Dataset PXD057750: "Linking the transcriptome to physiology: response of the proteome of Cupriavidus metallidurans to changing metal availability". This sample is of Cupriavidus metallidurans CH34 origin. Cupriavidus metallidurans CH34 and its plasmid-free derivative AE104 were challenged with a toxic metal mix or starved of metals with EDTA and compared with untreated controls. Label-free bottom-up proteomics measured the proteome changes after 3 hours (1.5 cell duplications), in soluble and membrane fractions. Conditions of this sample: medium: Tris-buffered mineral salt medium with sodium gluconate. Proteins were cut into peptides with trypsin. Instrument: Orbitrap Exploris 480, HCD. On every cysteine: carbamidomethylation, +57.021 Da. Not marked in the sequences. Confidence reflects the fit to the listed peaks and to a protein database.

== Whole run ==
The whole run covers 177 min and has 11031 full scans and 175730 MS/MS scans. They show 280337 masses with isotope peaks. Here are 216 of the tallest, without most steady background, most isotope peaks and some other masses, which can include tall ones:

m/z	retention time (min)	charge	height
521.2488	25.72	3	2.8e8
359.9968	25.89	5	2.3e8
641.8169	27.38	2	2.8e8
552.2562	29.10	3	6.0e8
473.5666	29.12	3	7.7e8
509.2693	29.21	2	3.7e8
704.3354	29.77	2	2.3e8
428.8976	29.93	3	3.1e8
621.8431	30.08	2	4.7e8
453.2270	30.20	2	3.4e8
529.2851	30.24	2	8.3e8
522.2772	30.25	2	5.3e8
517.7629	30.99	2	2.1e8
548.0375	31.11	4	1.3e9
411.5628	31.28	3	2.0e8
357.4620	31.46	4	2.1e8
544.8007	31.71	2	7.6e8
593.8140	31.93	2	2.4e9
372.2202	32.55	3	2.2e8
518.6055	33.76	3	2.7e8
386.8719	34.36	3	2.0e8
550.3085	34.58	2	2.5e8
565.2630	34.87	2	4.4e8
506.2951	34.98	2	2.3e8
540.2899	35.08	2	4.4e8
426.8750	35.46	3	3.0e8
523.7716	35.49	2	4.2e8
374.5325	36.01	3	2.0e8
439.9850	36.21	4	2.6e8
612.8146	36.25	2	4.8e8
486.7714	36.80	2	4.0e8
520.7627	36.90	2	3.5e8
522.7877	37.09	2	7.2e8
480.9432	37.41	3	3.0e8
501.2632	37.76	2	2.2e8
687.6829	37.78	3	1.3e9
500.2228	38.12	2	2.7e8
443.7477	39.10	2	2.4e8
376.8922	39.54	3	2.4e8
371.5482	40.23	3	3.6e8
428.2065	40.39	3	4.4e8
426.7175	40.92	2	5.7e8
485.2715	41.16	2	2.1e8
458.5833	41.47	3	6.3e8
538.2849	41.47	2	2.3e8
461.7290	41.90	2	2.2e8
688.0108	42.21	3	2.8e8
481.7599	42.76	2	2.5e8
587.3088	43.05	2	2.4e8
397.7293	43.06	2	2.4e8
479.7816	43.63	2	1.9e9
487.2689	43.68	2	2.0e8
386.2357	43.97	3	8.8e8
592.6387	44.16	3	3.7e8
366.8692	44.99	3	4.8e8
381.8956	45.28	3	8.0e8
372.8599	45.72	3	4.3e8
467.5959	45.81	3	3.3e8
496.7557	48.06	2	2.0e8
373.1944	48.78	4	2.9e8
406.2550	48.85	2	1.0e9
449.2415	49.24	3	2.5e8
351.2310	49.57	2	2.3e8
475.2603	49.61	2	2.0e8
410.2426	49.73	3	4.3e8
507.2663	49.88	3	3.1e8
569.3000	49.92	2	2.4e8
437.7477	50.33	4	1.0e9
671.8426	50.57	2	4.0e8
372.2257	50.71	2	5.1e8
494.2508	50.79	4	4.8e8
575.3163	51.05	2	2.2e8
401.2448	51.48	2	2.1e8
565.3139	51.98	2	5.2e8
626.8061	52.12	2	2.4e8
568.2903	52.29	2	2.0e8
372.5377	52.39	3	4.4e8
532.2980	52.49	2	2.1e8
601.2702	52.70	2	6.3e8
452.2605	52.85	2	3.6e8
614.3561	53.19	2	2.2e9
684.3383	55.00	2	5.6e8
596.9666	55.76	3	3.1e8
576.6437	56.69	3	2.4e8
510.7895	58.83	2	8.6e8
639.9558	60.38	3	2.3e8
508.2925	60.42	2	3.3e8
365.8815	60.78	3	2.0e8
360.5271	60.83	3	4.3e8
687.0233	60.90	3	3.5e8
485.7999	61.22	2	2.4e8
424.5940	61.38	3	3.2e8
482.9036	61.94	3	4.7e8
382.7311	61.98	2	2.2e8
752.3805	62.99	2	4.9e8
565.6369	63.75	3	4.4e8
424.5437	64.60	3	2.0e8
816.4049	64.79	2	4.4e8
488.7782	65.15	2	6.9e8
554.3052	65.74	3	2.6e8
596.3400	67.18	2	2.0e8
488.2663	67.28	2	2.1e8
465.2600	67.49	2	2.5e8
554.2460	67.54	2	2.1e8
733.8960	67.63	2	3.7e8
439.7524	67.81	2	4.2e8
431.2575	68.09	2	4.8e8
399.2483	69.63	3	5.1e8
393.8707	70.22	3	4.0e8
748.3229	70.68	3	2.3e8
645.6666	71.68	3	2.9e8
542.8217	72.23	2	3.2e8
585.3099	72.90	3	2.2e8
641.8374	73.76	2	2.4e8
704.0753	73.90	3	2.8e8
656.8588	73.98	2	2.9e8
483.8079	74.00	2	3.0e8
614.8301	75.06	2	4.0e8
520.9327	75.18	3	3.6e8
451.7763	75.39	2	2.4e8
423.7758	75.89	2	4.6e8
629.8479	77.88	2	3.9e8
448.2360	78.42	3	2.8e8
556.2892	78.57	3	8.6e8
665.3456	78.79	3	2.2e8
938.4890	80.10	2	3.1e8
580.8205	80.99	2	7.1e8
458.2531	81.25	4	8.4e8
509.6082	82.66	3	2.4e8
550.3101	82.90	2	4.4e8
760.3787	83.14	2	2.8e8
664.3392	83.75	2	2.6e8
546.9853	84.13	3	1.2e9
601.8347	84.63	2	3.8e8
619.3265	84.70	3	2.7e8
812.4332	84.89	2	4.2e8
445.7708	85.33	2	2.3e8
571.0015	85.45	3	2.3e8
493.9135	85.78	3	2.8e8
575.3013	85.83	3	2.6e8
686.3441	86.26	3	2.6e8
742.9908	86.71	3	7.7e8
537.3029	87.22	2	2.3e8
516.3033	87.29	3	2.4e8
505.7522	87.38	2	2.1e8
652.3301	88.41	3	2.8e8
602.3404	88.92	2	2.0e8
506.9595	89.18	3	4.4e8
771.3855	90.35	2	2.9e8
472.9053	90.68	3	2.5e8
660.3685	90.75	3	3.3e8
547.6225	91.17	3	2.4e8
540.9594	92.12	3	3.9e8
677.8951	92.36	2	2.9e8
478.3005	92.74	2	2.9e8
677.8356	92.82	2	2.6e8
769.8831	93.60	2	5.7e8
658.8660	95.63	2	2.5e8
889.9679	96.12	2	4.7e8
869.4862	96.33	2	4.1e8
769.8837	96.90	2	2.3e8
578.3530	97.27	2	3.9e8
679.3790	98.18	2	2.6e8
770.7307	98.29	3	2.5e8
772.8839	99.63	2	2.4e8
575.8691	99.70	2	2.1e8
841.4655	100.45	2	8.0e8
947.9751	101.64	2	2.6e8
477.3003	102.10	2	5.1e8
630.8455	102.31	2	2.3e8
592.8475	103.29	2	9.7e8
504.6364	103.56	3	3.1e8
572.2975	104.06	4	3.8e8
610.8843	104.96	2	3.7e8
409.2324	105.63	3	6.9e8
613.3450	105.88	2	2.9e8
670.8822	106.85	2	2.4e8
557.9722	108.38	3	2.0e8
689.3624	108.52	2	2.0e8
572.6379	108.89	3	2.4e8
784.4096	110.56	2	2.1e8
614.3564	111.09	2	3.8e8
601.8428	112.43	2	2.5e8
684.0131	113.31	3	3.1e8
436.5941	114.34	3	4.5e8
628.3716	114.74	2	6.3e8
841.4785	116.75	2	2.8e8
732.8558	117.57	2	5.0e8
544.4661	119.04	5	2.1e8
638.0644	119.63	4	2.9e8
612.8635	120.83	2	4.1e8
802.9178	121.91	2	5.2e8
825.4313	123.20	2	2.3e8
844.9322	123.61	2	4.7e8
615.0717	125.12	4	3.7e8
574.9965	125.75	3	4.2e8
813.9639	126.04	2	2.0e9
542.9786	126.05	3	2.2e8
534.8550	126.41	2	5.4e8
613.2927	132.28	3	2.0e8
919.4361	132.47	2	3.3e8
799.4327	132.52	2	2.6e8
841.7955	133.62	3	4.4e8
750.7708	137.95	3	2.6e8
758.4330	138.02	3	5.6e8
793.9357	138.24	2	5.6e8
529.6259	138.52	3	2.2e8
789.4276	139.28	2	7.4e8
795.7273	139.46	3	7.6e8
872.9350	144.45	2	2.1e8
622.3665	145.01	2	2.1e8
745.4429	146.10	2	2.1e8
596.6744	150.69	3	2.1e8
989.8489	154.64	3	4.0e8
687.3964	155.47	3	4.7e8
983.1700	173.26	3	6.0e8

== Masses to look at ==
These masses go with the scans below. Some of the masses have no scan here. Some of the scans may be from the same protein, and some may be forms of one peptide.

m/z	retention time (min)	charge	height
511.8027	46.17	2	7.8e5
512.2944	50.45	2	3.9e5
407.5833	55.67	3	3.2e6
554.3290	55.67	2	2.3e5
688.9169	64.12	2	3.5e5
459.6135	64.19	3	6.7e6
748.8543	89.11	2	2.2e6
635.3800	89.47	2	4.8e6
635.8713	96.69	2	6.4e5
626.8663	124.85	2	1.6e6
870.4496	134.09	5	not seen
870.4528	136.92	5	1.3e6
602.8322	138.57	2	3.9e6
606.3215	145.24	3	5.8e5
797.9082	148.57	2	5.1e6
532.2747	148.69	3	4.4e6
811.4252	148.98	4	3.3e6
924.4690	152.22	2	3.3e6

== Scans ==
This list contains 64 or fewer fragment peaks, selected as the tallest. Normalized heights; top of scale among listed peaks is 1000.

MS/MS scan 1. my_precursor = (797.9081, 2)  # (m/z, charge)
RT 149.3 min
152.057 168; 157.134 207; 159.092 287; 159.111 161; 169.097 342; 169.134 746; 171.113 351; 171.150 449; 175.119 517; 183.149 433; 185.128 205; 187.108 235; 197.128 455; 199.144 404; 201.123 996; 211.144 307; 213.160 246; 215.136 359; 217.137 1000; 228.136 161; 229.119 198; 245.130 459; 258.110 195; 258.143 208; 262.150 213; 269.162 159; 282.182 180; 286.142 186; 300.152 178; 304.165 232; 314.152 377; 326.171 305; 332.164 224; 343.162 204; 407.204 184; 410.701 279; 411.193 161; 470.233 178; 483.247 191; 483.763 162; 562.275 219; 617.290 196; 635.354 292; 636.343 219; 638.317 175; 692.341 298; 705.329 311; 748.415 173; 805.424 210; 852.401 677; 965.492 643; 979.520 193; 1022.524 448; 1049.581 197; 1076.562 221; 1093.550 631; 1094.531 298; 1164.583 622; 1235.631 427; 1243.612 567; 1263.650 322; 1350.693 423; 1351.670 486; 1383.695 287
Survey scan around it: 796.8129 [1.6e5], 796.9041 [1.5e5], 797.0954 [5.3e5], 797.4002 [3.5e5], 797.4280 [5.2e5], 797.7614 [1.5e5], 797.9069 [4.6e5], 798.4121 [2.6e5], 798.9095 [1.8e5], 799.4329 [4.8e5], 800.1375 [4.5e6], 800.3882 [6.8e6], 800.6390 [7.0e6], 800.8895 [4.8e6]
Match: MISVAQLFCELQR (99%)
Labelled peaks: y1 = 175.12, a2 = 217.14, b2 = 245.13, internal SVA = 258.14, a3 = 304.17, b3-H2O = 314.15, b3 = 332.16, y7++ = 483.25, y5 = 705.33, y6 = 852.40, y7 = 965.49, y8 = 1093.55, y9 = 1164.58, y10 = 1263.65, y11 = 1350.69

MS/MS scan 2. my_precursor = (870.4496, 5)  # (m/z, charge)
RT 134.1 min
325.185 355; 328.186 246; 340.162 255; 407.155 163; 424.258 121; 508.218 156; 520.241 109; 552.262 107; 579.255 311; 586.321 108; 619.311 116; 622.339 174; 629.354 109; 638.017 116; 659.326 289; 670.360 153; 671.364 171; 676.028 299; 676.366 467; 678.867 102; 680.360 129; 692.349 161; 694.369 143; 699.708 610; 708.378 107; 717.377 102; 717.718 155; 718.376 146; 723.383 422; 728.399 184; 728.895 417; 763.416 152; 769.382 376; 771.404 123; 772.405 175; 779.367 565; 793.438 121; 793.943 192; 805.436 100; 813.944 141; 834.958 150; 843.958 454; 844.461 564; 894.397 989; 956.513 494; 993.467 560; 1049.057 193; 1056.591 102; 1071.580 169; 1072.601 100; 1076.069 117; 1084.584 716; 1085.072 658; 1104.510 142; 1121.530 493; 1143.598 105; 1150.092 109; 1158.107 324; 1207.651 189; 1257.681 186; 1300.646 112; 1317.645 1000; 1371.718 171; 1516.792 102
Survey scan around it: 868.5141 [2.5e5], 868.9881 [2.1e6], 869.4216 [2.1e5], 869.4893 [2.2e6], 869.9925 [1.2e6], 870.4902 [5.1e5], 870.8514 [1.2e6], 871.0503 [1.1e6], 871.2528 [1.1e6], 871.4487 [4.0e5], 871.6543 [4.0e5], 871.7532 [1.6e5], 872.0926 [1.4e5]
Match: ASEPIRDPLKDHLLTPQNAAFVVIDYQPVQVNSIASMDR (90%)
Labelled peaks: internal QPV = 325.19, internal VID = 328.19, internal PQN = 340.16, internal DYQ = 407.16, internal PVQV = 424.26, y4 = 508.22, internal IDYQ = 520.24, y10-NH3++ = 552.26, y5 = 579.26, b17+++ = 638.02, b18+++ = 676.03, b18+++ 13C = 676.37, b12++ = 680.36, y6 = 692.35, b19+++ = 699.71, b20+++ = 723.38, b7 = 769.38, b21+++ = 772.41, y7 = 779.37, b14++ = 793.44, b14++ 13C = 793.94, b22+++ = 805.44, b15-H2O++ = 834.96, b15++ = 843.96, b15++ 13C = 844.46, b17++ = 956.51, b19++ = 1049.06, b20-NH3++ = 1076.07, b20++ = 1084.58, b21++ = 1158.11, b22++ = 1207.65, b27++ = 1516.79

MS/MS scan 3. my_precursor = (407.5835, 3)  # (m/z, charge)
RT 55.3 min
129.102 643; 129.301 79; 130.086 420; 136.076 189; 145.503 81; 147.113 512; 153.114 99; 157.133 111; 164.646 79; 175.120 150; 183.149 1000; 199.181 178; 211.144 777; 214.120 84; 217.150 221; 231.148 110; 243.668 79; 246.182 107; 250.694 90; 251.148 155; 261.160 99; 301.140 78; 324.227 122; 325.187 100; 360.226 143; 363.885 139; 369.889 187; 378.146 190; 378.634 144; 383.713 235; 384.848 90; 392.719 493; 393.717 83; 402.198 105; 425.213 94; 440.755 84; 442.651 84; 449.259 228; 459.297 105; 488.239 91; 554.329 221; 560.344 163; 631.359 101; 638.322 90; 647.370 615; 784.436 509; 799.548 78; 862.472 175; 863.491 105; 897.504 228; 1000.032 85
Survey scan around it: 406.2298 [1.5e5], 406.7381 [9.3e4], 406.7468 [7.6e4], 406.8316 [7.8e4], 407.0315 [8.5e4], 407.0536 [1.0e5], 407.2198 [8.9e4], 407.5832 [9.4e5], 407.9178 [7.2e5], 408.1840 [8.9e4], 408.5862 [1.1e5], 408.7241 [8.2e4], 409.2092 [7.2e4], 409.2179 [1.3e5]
Match: LPIIHSTVNVK (99%)
Labelled peaks: y1-H2O = 129.10, y1-NH3 = 130.09, y1 = 147.11, a2 = 183.15, b2 = 211.14, internal VN = 214.12, y2 = 246.18, internal IH = 251.15, b3 = 324.23, y3 = 360.23, y10+++ = 369.89, y7-H2O++ = 383.71, y7++ = 392.72, internal STVN = 402.20, internal HSTV = 425.21, y8-NH3++ = 440.76, y8++ = 449.26, y4 = 459.30, y10++ = 554.33, y5 = 560.34, y6 = 647.37, y7 = 784.44, y8 = 897.50

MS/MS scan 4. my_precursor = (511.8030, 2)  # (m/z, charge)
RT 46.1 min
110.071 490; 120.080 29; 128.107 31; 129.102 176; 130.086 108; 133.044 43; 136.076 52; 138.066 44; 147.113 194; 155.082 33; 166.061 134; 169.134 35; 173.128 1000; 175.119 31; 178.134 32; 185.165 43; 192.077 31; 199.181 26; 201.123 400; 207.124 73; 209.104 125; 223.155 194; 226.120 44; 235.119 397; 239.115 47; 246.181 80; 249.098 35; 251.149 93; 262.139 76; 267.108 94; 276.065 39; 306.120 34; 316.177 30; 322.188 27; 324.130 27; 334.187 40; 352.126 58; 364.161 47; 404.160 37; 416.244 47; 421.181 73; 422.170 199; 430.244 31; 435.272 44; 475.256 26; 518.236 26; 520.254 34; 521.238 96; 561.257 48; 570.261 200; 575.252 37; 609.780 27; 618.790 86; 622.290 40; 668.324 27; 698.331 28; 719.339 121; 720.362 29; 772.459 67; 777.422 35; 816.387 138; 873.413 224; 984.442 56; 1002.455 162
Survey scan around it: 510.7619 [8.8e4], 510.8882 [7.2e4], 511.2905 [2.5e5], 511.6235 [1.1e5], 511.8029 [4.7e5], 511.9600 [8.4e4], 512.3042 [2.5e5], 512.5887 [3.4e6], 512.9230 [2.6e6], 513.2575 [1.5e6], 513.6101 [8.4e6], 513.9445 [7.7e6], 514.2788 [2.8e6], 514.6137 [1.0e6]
Match: HIALINDVK (99%)
Labelled peaks: imm H = 110.07, y1-H2O = 129.10, y1-NH3 = 130.09, y1 = 147.11, a2 = 223.16, y2 = 246.18, b2 = 251.15, b3 = 322.19, b4 = 435.27, y4 = 475.26, y7 = 772.46, b7 = 777.42
Likely co-fragmented peptide: SLVPHEGPPTVCDK [z=3] - b2 = 201.12, y2 = 262.14, y3 = 422.17, y4 = 521.24, y5 = 622.29, y6 = 719.34, y7 = 816.39, y8 = 873.41, y9 = 1002.46

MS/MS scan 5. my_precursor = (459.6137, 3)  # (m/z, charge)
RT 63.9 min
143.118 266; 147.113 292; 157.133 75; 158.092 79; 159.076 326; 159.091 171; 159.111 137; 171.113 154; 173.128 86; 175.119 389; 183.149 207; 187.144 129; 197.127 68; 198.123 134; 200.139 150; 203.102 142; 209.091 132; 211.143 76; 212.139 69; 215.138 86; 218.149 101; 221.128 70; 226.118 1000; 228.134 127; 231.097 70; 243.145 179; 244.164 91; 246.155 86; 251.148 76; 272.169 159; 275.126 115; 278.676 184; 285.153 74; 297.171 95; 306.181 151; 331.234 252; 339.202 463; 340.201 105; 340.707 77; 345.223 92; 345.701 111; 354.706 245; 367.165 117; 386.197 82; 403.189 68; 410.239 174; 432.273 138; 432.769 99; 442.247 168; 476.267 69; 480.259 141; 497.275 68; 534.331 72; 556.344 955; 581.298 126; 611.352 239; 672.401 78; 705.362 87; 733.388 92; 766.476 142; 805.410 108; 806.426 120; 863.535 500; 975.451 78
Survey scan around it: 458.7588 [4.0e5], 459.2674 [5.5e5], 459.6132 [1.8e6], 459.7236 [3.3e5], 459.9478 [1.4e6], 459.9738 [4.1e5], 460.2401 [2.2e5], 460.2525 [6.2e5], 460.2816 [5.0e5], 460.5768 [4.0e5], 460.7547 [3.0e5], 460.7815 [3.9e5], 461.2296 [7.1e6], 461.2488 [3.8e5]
Match: TGLNKPPIPQLAK (99%)
Labelled peaks: y1 = 147.11, b2 = 159.08, y2-H2O = 200.14, y2 = 218.15, a3 = 244.16, y5++ = 278.68, internal GLN = 285.15, b6-H2O++ = 297.17, b6++ = 306.18, y3 = 331.23, internal IPQ = 339.20, internal NKP = 340.20, b7-H2O++ = 345.70, b7++ = 354.71, internal PQLA = 410.24, y8++ = 432.27, b5-NH3 = 497.28, y5 = 556.34, b6 = 611.35, y7 = 766.48, y8 = 863.54

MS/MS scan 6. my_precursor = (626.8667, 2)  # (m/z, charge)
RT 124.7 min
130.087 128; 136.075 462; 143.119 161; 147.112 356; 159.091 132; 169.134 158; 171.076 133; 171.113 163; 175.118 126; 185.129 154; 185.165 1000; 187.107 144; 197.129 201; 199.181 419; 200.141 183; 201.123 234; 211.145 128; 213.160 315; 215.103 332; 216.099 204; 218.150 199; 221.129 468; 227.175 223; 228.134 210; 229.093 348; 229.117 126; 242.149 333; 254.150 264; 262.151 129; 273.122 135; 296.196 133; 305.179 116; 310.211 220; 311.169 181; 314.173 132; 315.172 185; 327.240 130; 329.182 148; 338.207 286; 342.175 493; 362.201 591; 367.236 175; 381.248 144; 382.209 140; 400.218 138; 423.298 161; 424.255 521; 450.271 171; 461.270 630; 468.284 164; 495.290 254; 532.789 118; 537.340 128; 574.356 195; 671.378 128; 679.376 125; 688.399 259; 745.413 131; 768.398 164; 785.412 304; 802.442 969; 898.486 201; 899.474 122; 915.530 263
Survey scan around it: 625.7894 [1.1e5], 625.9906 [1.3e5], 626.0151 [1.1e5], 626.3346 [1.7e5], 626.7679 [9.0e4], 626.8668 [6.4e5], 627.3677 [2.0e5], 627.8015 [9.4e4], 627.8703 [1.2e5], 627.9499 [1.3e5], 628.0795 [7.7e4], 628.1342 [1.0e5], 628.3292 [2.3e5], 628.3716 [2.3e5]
Match: [Gln->pyro-Glu]-QLLINNIVGSAK (99%)
Labelled peaks: y1-NH3 = 130.09, y1 = 147.11, a2 = 197.13, y2-H2O = 200.14, y2-NH3 = 201.12, internal GSA = 216.10, y2 = 218.15, y3 = 305.18, a3 = 310.21, b3 = 338.21, internal INN = 342.18, y4 = 362.20, y5 = 461.27, y6 = 574.36, b6 = 679.38, y7 = 688.40, y8-NH3 = 785.41, y8 = 802.44, y9 = 915.53

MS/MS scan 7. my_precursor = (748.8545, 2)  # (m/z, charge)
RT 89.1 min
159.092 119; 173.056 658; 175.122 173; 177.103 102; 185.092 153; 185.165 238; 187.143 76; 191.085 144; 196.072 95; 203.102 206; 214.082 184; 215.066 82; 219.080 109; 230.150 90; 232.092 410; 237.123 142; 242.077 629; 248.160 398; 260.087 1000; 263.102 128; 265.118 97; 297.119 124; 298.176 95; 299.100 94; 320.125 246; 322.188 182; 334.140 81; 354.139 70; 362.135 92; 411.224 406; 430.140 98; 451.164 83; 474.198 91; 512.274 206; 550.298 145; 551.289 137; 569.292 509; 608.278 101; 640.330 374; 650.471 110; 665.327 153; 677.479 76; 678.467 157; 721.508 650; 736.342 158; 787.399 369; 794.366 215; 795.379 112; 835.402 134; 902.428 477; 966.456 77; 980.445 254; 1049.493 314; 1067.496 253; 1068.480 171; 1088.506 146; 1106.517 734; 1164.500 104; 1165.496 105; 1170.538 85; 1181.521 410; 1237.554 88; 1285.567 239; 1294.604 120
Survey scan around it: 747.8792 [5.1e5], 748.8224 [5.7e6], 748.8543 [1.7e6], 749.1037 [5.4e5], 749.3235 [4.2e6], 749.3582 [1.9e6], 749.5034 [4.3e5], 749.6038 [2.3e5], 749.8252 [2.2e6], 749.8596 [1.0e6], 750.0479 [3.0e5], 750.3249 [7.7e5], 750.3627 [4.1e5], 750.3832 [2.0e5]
Match: TTINSWEDVEFR (99%)
Labelled peaks: imm W = 159.09, b2-H2O = 185.09, b2 = 203.10, b3-H2O = 298.18, y2 = 322.19, y4 = 550.30, y5 = 665.33, y6 = 794.37, y7 = 980.45, y9-NH3 = 1164.50, y9-NH3 13C = 1165.50, y9 = 1181.52, y10 = 1294.60
Likely co-fragmented peptide: DGSMGFDFAGTYTK [z=2] - b2 = 173.06, y2 = 248.16, b3 = 260.09, y3 = 411.22, y4 = 512.27, y5 = 569.29, y6 = 640.33, y7 = 787.40, y8 = 902.43, y9 = 1049.49, y10 = 1106.52, y11 = 1237.55

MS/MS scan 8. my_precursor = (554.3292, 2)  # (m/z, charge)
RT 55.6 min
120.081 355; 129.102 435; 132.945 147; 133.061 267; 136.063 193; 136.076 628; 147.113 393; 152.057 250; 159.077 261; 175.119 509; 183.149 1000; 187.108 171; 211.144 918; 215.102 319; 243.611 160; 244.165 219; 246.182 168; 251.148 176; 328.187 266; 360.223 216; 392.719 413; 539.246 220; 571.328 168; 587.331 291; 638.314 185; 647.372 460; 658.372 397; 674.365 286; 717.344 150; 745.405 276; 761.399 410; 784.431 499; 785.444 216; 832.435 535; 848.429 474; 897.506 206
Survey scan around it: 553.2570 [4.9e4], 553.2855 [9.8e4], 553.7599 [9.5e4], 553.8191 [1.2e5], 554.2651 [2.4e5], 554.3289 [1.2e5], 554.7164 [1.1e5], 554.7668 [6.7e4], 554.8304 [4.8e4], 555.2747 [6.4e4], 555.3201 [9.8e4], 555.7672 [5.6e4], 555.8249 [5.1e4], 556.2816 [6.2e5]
Compared with scan 3, the neutral mass is about 113.08 Da lighter. The two peak together, so the shorter may have broken off the longer in the ion source. Shared peaks include scan 3's y1, y2, y3, y6, y7, y7++ and y8. Shifted by that mass: scan 3's b3 to 211.14 (b2 here).
Match: PIIHSTVNVK (99%)
Labelled peaks: y1-H2O = 129.10, y1 = 147.11, a2 = 183.15, b2 = 211.14, y2 = 246.18, y3 = 360.22, y7++ = 392.72, y6 = 647.37, y7 = 784.43, y8 = 897.51

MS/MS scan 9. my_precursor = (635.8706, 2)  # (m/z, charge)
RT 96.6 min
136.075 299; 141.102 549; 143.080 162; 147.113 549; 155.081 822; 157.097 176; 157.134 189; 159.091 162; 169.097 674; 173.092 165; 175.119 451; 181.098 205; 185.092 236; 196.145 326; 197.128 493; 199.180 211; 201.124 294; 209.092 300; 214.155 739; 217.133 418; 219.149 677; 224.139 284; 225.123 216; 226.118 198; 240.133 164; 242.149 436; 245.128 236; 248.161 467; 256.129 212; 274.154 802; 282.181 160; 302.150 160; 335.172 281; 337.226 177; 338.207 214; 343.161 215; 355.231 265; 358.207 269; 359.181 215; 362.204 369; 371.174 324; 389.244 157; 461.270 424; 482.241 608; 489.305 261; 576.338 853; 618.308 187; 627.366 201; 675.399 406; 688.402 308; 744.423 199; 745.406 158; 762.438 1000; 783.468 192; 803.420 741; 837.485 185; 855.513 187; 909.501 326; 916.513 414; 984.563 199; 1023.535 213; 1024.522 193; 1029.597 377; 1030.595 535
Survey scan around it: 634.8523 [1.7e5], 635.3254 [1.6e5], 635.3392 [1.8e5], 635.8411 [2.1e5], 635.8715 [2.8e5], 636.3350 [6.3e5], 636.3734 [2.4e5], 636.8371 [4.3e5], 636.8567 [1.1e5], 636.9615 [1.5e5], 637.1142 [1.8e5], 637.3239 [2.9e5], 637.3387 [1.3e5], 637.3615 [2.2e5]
Compared with scan 6, this peptide measures about 18.01 Da heavier. Shared peaks include that scan's y1, y4, y5 and y7.
Match: QLLIN[Deamidated]NIVGSAK (95%)
Labelled peaks: y1 = 147.11, y2-NH3 = 201.12, a2 = 214.16, b2-H2O = 224.14, b2-NH3 = 225.12, b2 = 242.15, b3-H2O = 337.23, b3-NH3 = 338.21, internal IN[Deamidated]N = 343.16, b3 = 355.23, y4 = 362.20, y5 = 461.27, precursor-NH3++ = 627.37, y7 = 688.40, y8 = 803.42, y9 = 916.51, y10 = 1029.60

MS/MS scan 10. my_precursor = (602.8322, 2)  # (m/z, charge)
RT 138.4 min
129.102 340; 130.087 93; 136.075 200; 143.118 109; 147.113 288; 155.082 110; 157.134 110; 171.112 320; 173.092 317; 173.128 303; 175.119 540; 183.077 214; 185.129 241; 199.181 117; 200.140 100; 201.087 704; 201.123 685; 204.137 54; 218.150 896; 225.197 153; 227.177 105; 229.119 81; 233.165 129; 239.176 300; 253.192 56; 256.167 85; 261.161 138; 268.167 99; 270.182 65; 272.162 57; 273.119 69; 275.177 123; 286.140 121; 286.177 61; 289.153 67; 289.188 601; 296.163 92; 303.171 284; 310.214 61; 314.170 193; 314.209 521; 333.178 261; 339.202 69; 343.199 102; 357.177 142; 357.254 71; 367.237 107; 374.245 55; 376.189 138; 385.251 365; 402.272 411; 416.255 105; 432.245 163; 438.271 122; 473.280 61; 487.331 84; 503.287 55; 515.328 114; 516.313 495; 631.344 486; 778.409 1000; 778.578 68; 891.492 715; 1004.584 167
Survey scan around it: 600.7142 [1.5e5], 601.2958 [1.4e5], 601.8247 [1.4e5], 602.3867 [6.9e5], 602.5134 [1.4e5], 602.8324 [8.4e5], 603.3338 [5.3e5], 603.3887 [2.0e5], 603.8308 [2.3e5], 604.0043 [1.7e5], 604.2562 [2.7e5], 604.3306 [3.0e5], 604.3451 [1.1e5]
Match: EAILFDLLDR (99%)
Labelled peaks: a2 = 173.09, y1 = 175.12, b2-H2O = 183.08, b2 = 201.09, y2-NH3 = 273.12, a3 = 286.18, b3-H2O = 296.16, b3 = 314.17, internal ILF = 374.25, internal LFD = 376.19, y4 = 516.31, y5 = 631.34, y6 = 778.41, y7 = 891.49, y8 = 1004.58

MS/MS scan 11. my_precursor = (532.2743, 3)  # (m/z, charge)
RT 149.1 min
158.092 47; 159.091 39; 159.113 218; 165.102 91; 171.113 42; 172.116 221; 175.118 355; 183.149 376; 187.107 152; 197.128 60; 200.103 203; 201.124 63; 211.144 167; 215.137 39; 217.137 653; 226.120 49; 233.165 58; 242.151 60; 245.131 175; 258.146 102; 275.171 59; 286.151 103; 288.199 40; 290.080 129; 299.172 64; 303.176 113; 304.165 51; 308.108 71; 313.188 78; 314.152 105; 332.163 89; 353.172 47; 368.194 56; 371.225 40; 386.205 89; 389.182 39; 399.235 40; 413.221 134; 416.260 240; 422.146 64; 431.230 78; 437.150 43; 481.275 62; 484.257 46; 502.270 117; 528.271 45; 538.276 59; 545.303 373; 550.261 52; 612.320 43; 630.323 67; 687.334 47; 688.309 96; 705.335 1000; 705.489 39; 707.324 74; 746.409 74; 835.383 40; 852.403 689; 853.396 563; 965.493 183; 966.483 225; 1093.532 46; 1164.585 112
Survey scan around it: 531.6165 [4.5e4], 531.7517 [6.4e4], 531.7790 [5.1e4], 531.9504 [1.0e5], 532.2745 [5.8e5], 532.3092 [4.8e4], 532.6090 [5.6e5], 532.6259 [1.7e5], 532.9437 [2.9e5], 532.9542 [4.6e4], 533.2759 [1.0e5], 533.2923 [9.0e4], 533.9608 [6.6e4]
Same neutral mass as scan 1, at another charge and at about the same time. The peaks in common include that scan's b2, b3, y1, y5, y6, y7, y8 and y9.
Match: MISVAQLFCELQR (99%)
Labelled peaks: y1-NH3 = 158.09, internal SV-CO = 159.11, internal VA = 171.11, y1 = 175.12, internal SV = 187.11, internal AQ = 200.10, internal IS = 201.12, a2 = 217.14, internal QL = 242.15, b2 = 245.13, internal SVA = 258.15, y2-NH3 = 286.15, internal CE = 290.08, internal VAQ = 299.17, y2 = 303.18, a3 = 304.17, internal FC = 308.11, internal AQL = 313.19, b3-H2O = 314.15, b3 = 332.16, y5++ = 353.17, internal ISVA = 371.23, internal SVAQ = 386.21, y3-NH3 = 399.24, b4-H2O = 413.22, y3 = 416.26, b4 = 431.23, internal FCE = 437.15, b5-H2O = 484.26, b5 = 502.27, y4-NH3 = 528.27, y8-H2O++ = 538.28, y4 = 545.30, b6-H2O = 612.32, b6 = 630.32, y5-H2O = 687.33, y5-NH3 = 688.31, y5 = 705.34, y6-NH3 = 835.38, y6 = 852.40, y7 = 965.49, y8 = 1093.53, y9 = 1164.59

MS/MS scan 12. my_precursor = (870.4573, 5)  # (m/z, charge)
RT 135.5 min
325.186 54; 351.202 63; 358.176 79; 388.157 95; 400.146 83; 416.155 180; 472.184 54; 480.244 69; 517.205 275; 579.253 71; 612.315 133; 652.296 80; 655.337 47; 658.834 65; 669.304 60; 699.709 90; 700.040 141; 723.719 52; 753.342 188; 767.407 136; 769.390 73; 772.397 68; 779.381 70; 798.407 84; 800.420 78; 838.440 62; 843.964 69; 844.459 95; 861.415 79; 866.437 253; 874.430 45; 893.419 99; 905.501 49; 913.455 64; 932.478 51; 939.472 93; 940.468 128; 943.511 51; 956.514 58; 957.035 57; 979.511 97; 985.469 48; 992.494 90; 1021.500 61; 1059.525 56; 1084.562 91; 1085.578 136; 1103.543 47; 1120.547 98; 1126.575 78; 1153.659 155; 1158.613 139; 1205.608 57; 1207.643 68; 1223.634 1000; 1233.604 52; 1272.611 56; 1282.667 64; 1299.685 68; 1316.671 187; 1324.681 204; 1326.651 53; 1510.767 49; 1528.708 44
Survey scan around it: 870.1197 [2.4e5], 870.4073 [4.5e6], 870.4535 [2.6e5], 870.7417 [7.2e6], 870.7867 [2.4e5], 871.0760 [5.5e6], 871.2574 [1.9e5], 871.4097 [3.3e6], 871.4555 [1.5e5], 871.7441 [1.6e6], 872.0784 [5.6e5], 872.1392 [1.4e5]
The same precursor as scan 2. The peaks in common include scan 2's b15++, b17++, b19+++, b20++, b21+++, b22++, y5 and y7.
Match: ASEPIRDPLKDHLLTPQNAAFVVIDYQPVQVNSIASMDR (90%)
Labelled peaks: internal QPV = 325.19, b5-H2O = 480.24, y5 = 579.25, y12++ = 658.83, b19+++ = 699.71, b19+++ 13C = 700.04, b7 = 769.39, b21+++ = 772.40, y7 = 779.38, b23+++ = 838.44, b15++ = 843.96, b15++ 13C = 844.46, b8 = 866.44, y8 = 893.42, b17++ = 956.51, b9 = 979.51, y9 = 992.49, b20++ = 1084.56, y10 = 1120.55, y20++ = 1126.58, b11-NH3 = 1205.61, b22++ = 1207.64, y12 = 1316.67
Likely co-fragmented peptide: NDWTPFLLTGDEFGK [z=2] - y3 = 351.20, b3 = 416.16, b4 = 517.21, y6 = 652.30, y7 = 753.34, y11 = 1223.63, y12 = 1324.68, y13 = 1510.77

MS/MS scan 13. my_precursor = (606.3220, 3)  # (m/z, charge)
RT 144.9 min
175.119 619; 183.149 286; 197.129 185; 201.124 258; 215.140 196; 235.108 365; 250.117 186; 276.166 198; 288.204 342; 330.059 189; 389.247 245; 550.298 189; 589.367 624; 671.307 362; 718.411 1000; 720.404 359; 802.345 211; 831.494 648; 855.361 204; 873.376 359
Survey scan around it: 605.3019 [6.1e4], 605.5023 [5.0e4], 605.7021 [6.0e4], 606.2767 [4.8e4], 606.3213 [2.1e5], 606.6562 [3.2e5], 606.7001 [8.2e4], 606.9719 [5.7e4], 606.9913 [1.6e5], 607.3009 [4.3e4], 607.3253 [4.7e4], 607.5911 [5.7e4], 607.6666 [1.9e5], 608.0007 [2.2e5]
Match: TPQTQDMALIESLLTR (99%)
Labelled peaks: y1 = 175.12, internal LT-H2O = 197.13, internal SL = 201.12, internal LT = 215.14, y2 = 276.17, y3 = 389.25, y5 = 589.37, b6 = 671.31, y6 = 718.41, b7 = 802.35, y7 = 831.49, b8-H2O = 855.36, b8 = 873.38

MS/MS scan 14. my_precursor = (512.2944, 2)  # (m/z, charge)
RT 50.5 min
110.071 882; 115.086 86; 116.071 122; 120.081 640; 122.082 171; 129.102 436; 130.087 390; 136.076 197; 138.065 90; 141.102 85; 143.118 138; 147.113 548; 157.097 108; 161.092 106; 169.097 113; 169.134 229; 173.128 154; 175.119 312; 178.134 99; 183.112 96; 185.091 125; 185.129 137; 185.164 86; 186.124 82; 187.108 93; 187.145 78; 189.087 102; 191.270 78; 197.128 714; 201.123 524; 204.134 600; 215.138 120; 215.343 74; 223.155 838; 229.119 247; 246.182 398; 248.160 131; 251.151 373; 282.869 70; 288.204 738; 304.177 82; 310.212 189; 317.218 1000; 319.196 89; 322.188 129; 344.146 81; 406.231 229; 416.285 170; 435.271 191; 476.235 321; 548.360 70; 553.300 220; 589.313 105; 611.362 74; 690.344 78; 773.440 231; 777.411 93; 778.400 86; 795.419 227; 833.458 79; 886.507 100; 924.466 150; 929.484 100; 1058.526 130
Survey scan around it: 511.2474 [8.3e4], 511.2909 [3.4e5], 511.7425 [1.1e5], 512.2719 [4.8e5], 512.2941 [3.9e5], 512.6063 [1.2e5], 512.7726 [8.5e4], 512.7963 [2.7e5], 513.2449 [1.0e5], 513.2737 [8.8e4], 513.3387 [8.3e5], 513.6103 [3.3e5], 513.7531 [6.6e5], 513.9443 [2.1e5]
Compared with scan 4, the neutral mass is about 0.98 Da heavier. Recurring here: scan 4's b2, b3, b4, y1 and y2. Moved by the same mass: that scan's b7 to 778.40, y4 to 476.24, y7 to 773.44.
Match: HIALIN[Deamidated]DVK (95%)
Labelled peaks: imm H = 110.07, y1-H2O = 129.10, y1-NH3 = 130.09, y1 = 147.11, a2 = 223.16, y2 = 246.18, b2 = 251.15, b3-H2O = 304.18, b3 = 322.19, internal IN[Deamidated]D = 344.15, b4 = 435.27, y4 = 476.24, b5 = 548.36, y5 = 589.31, y7 = 773.44, b7 = 778.40, y8 = 886.51

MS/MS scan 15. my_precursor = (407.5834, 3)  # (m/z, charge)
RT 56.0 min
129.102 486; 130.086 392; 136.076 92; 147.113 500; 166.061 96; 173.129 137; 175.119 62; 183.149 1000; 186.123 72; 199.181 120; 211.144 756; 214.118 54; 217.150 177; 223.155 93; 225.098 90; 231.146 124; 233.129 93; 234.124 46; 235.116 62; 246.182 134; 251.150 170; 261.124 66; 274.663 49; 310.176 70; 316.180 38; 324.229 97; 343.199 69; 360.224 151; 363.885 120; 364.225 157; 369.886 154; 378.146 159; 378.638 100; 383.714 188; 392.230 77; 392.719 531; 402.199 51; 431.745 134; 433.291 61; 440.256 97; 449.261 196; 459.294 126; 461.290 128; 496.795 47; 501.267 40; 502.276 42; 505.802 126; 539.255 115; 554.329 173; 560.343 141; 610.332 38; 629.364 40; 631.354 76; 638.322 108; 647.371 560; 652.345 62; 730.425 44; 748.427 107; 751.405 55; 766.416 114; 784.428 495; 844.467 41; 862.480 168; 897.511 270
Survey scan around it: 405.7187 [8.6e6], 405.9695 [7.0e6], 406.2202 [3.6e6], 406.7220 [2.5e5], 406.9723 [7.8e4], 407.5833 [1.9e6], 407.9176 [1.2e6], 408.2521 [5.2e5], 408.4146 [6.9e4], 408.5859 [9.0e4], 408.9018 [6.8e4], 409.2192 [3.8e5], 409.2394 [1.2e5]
The same precursor as scan 3. Recurring here: scan 3's y5, y6, y7, y7++, y8, y8++, y10++ and y10+++.
Match: LPIIHSTVNVK (99%)
Labelled peaks: y1-H2O = 129.10, y1-NH3 = 130.09, y1 = 147.11, a2 = 183.15, internal VN-CO = 186.12, b2 = 211.14, internal VN = 214.12, internal IH-CO = 223.16, internal HS = 225.10, y2 = 246.18, internal IH = 251.15, b3 = 324.23, y3-NH3 = 343.20, y3 = 360.22, y10+++ = 369.89, y7-H2O++ = 383.71, y7++ = 392.72, internal STVN = 402.20, y8-H2O++ = 440.26, y8++ = 449.26, y4 = 459.29, internal PIIH = 461.29, y9-H2O++ = 496.80, y9++ = 505.80, y10++ = 554.33, y5 = 560.34, y6-H2O = 629.36, y6 = 647.37, y7-H2O = 766.42, y7 = 784.43, y8 = 897.51

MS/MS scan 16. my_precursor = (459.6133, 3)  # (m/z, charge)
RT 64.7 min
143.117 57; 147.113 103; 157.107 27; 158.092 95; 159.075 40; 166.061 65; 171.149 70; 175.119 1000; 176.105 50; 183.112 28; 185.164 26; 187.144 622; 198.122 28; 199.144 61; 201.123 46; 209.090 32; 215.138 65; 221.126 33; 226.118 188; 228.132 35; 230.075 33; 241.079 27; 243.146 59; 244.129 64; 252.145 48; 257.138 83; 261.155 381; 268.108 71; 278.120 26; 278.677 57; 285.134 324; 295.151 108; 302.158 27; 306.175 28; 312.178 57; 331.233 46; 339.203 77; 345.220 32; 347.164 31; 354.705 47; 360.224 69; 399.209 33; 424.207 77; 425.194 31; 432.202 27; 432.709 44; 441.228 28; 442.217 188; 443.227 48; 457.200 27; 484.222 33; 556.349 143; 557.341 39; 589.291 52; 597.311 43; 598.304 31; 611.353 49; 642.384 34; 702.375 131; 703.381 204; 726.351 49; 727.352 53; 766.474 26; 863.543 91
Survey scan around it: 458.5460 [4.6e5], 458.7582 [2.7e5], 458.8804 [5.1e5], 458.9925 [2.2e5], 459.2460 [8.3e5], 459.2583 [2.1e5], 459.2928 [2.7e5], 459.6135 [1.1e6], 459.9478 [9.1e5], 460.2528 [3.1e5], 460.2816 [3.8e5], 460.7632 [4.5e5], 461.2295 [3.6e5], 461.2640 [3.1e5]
Same precursor as scan 5. The peaks in common include that scan's b6++, b7++, y1, y3, y5, y5++, y7 and y8.
Match: TGLNKPPIPQLAK (90%)
Labelled peaks: y1 = 147.11, b2 = 159.08, y2-NH3 = 201.12, y5++ = 278.68, b6++ = 306.18, y3 = 331.23, b7++ = 354.71, y5 = 556.35, b6 = 611.35, y7 = 766.47, y8 = 863.54

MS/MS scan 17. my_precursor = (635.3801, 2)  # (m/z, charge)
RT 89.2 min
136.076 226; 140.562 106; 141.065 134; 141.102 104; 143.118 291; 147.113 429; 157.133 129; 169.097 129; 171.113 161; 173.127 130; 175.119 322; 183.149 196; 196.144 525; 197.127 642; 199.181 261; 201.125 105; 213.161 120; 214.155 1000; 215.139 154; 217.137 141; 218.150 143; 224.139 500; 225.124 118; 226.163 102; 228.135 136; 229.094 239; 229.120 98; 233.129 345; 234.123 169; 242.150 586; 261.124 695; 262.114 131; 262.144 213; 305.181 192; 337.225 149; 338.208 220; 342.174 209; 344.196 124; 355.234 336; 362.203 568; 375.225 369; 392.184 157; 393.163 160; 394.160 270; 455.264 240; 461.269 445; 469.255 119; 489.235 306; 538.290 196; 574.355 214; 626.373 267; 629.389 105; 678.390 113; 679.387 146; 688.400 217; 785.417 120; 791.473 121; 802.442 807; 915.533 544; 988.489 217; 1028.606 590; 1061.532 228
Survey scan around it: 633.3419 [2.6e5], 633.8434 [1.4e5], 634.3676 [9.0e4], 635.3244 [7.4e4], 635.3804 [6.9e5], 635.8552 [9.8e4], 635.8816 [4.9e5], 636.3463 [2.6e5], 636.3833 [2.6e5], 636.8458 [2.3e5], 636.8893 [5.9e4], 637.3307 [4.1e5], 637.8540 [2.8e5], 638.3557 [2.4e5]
Compared with scan 9, the neutral mass is about 0.98 Da lighter. Recurring here: that scan's b2, b3, y1, y4, y5 and y7. Shifted by that mass: that scan's y8 to 802.44, y9 to 915.53, y10 to 1028.61.
Match: QLLINNIVGSAK (99%)
Labelled peaks: y1 = 147.11, y2-NH3 = 201.13, internal IV = 213.16, a2 = 214.16, y2 = 218.15, b2-H2O = 224.14, b2-NH3 = 225.12, internal IN = 228.14, internal NN = 229.09, b2 = 242.15, y3 = 305.18, b3-H2O = 337.23, b3-NH3 = 338.21, internal INN = 342.17, y4-H2O = 344.20, b3 = 355.23, y4 = 362.20, internal LINN = 455.26, y5 = 461.27, y6 = 574.36, precursor-H2O++ = 626.37, b6-H2O = 678.39, y7 = 688.40, y8-NH3 = 785.42, b7-H2O = 791.47, y8 = 802.44, y9 = 915.53, y10 = 1028.61

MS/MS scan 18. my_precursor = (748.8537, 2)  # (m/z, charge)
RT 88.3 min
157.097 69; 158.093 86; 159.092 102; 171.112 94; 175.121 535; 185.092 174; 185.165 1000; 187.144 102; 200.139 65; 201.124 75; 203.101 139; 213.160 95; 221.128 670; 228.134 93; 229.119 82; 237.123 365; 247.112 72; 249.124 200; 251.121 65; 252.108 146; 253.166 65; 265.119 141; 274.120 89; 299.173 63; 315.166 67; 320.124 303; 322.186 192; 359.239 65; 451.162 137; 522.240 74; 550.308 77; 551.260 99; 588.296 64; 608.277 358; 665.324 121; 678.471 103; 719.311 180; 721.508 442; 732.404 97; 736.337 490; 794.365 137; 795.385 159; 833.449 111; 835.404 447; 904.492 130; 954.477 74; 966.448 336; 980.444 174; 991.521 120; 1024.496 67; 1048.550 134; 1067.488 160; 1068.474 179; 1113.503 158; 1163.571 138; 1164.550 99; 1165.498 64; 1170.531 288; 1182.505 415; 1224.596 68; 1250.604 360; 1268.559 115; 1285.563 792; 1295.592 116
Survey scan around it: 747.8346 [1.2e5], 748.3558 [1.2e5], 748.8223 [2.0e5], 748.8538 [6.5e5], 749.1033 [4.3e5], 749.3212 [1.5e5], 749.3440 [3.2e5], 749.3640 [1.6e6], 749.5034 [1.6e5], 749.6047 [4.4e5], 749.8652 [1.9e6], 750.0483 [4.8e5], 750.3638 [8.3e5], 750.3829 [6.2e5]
The same precursor as scan 7. The peaks in common include scan 7's b2, y2, y4, y5, y6 and y7.
Match: TTINSWEDVEFR (99%)
Labelled peaks: y1-NH3 = 158.09, imm W = 159.09, y1 = 175.12, b2-H2O = 185.09, b2 = 203.10, y2 = 322.19, y4 = 550.31, y5 = 665.32, y6 = 794.37, y7 = 980.44, y8 = 1067.49

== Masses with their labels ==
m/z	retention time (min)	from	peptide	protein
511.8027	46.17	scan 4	HIALINDVK	Transcriptional regulator, TetR-family (Q1LHX9)
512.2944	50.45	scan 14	HIALIN[Deamidated]DVK	Transcriptional regulator, TetR-family (Q1LHX9)
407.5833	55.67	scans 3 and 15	LPIIHSTVNVK	ycaC
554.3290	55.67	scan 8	PIIHSTVNVK	ycaC
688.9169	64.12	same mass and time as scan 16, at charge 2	TGLNKPPIPQLAK	ycaC
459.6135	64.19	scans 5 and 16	TGLNKPPIPQLAK	ycaC
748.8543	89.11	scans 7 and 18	TTINSWEDVEFR	ycaC
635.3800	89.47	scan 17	QLLINNIVGSAK	ycaC
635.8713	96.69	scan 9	QLLIN[Deamidated]NIVGSAK	ycaC
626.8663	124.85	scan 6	[Gln->pyro-Glu]-QLLINNIVGSAK	ycaC
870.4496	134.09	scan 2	ASEPIRDPLKDHLLTPQNAAFVVIDYQPVQVNSIASMDR	ycaC
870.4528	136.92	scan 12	ASEPIRDPLKDHLLTPQNAAFVVIDYQPVQVNSIASMDR	ycaC
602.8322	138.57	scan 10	EAILFDLLDR	Transcriptional regulator, TetR-family (Q1LHX9)
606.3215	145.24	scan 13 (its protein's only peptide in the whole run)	TPQTQDMALIESLLTR	Translation initiation factor 1 (Q1LC40) (rests on one peptide)
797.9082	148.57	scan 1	MISVAQLFCELQR	ycaC
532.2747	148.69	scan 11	MISVAQLFCELQR	ycaC
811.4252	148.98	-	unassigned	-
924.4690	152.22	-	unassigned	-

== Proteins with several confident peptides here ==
- Scans 1, 2, 3, 5, 6, 7, 8, 9, 11, 12, 15, 16, 17 and 18: 7 peptides of Isochorismatase hydrolase (ycaC, Q1LFE3). These scans cover residues 2-52, 59-82, 93-104 and 169-181 of its 213 residues.
- Scans 4, 10 and 14: 2 peptides of Transcriptional regulator, TetR-family (Rmet_3375, Q1LHX9). These scans cover residues 56-65 and 110-118 of its 206 residues.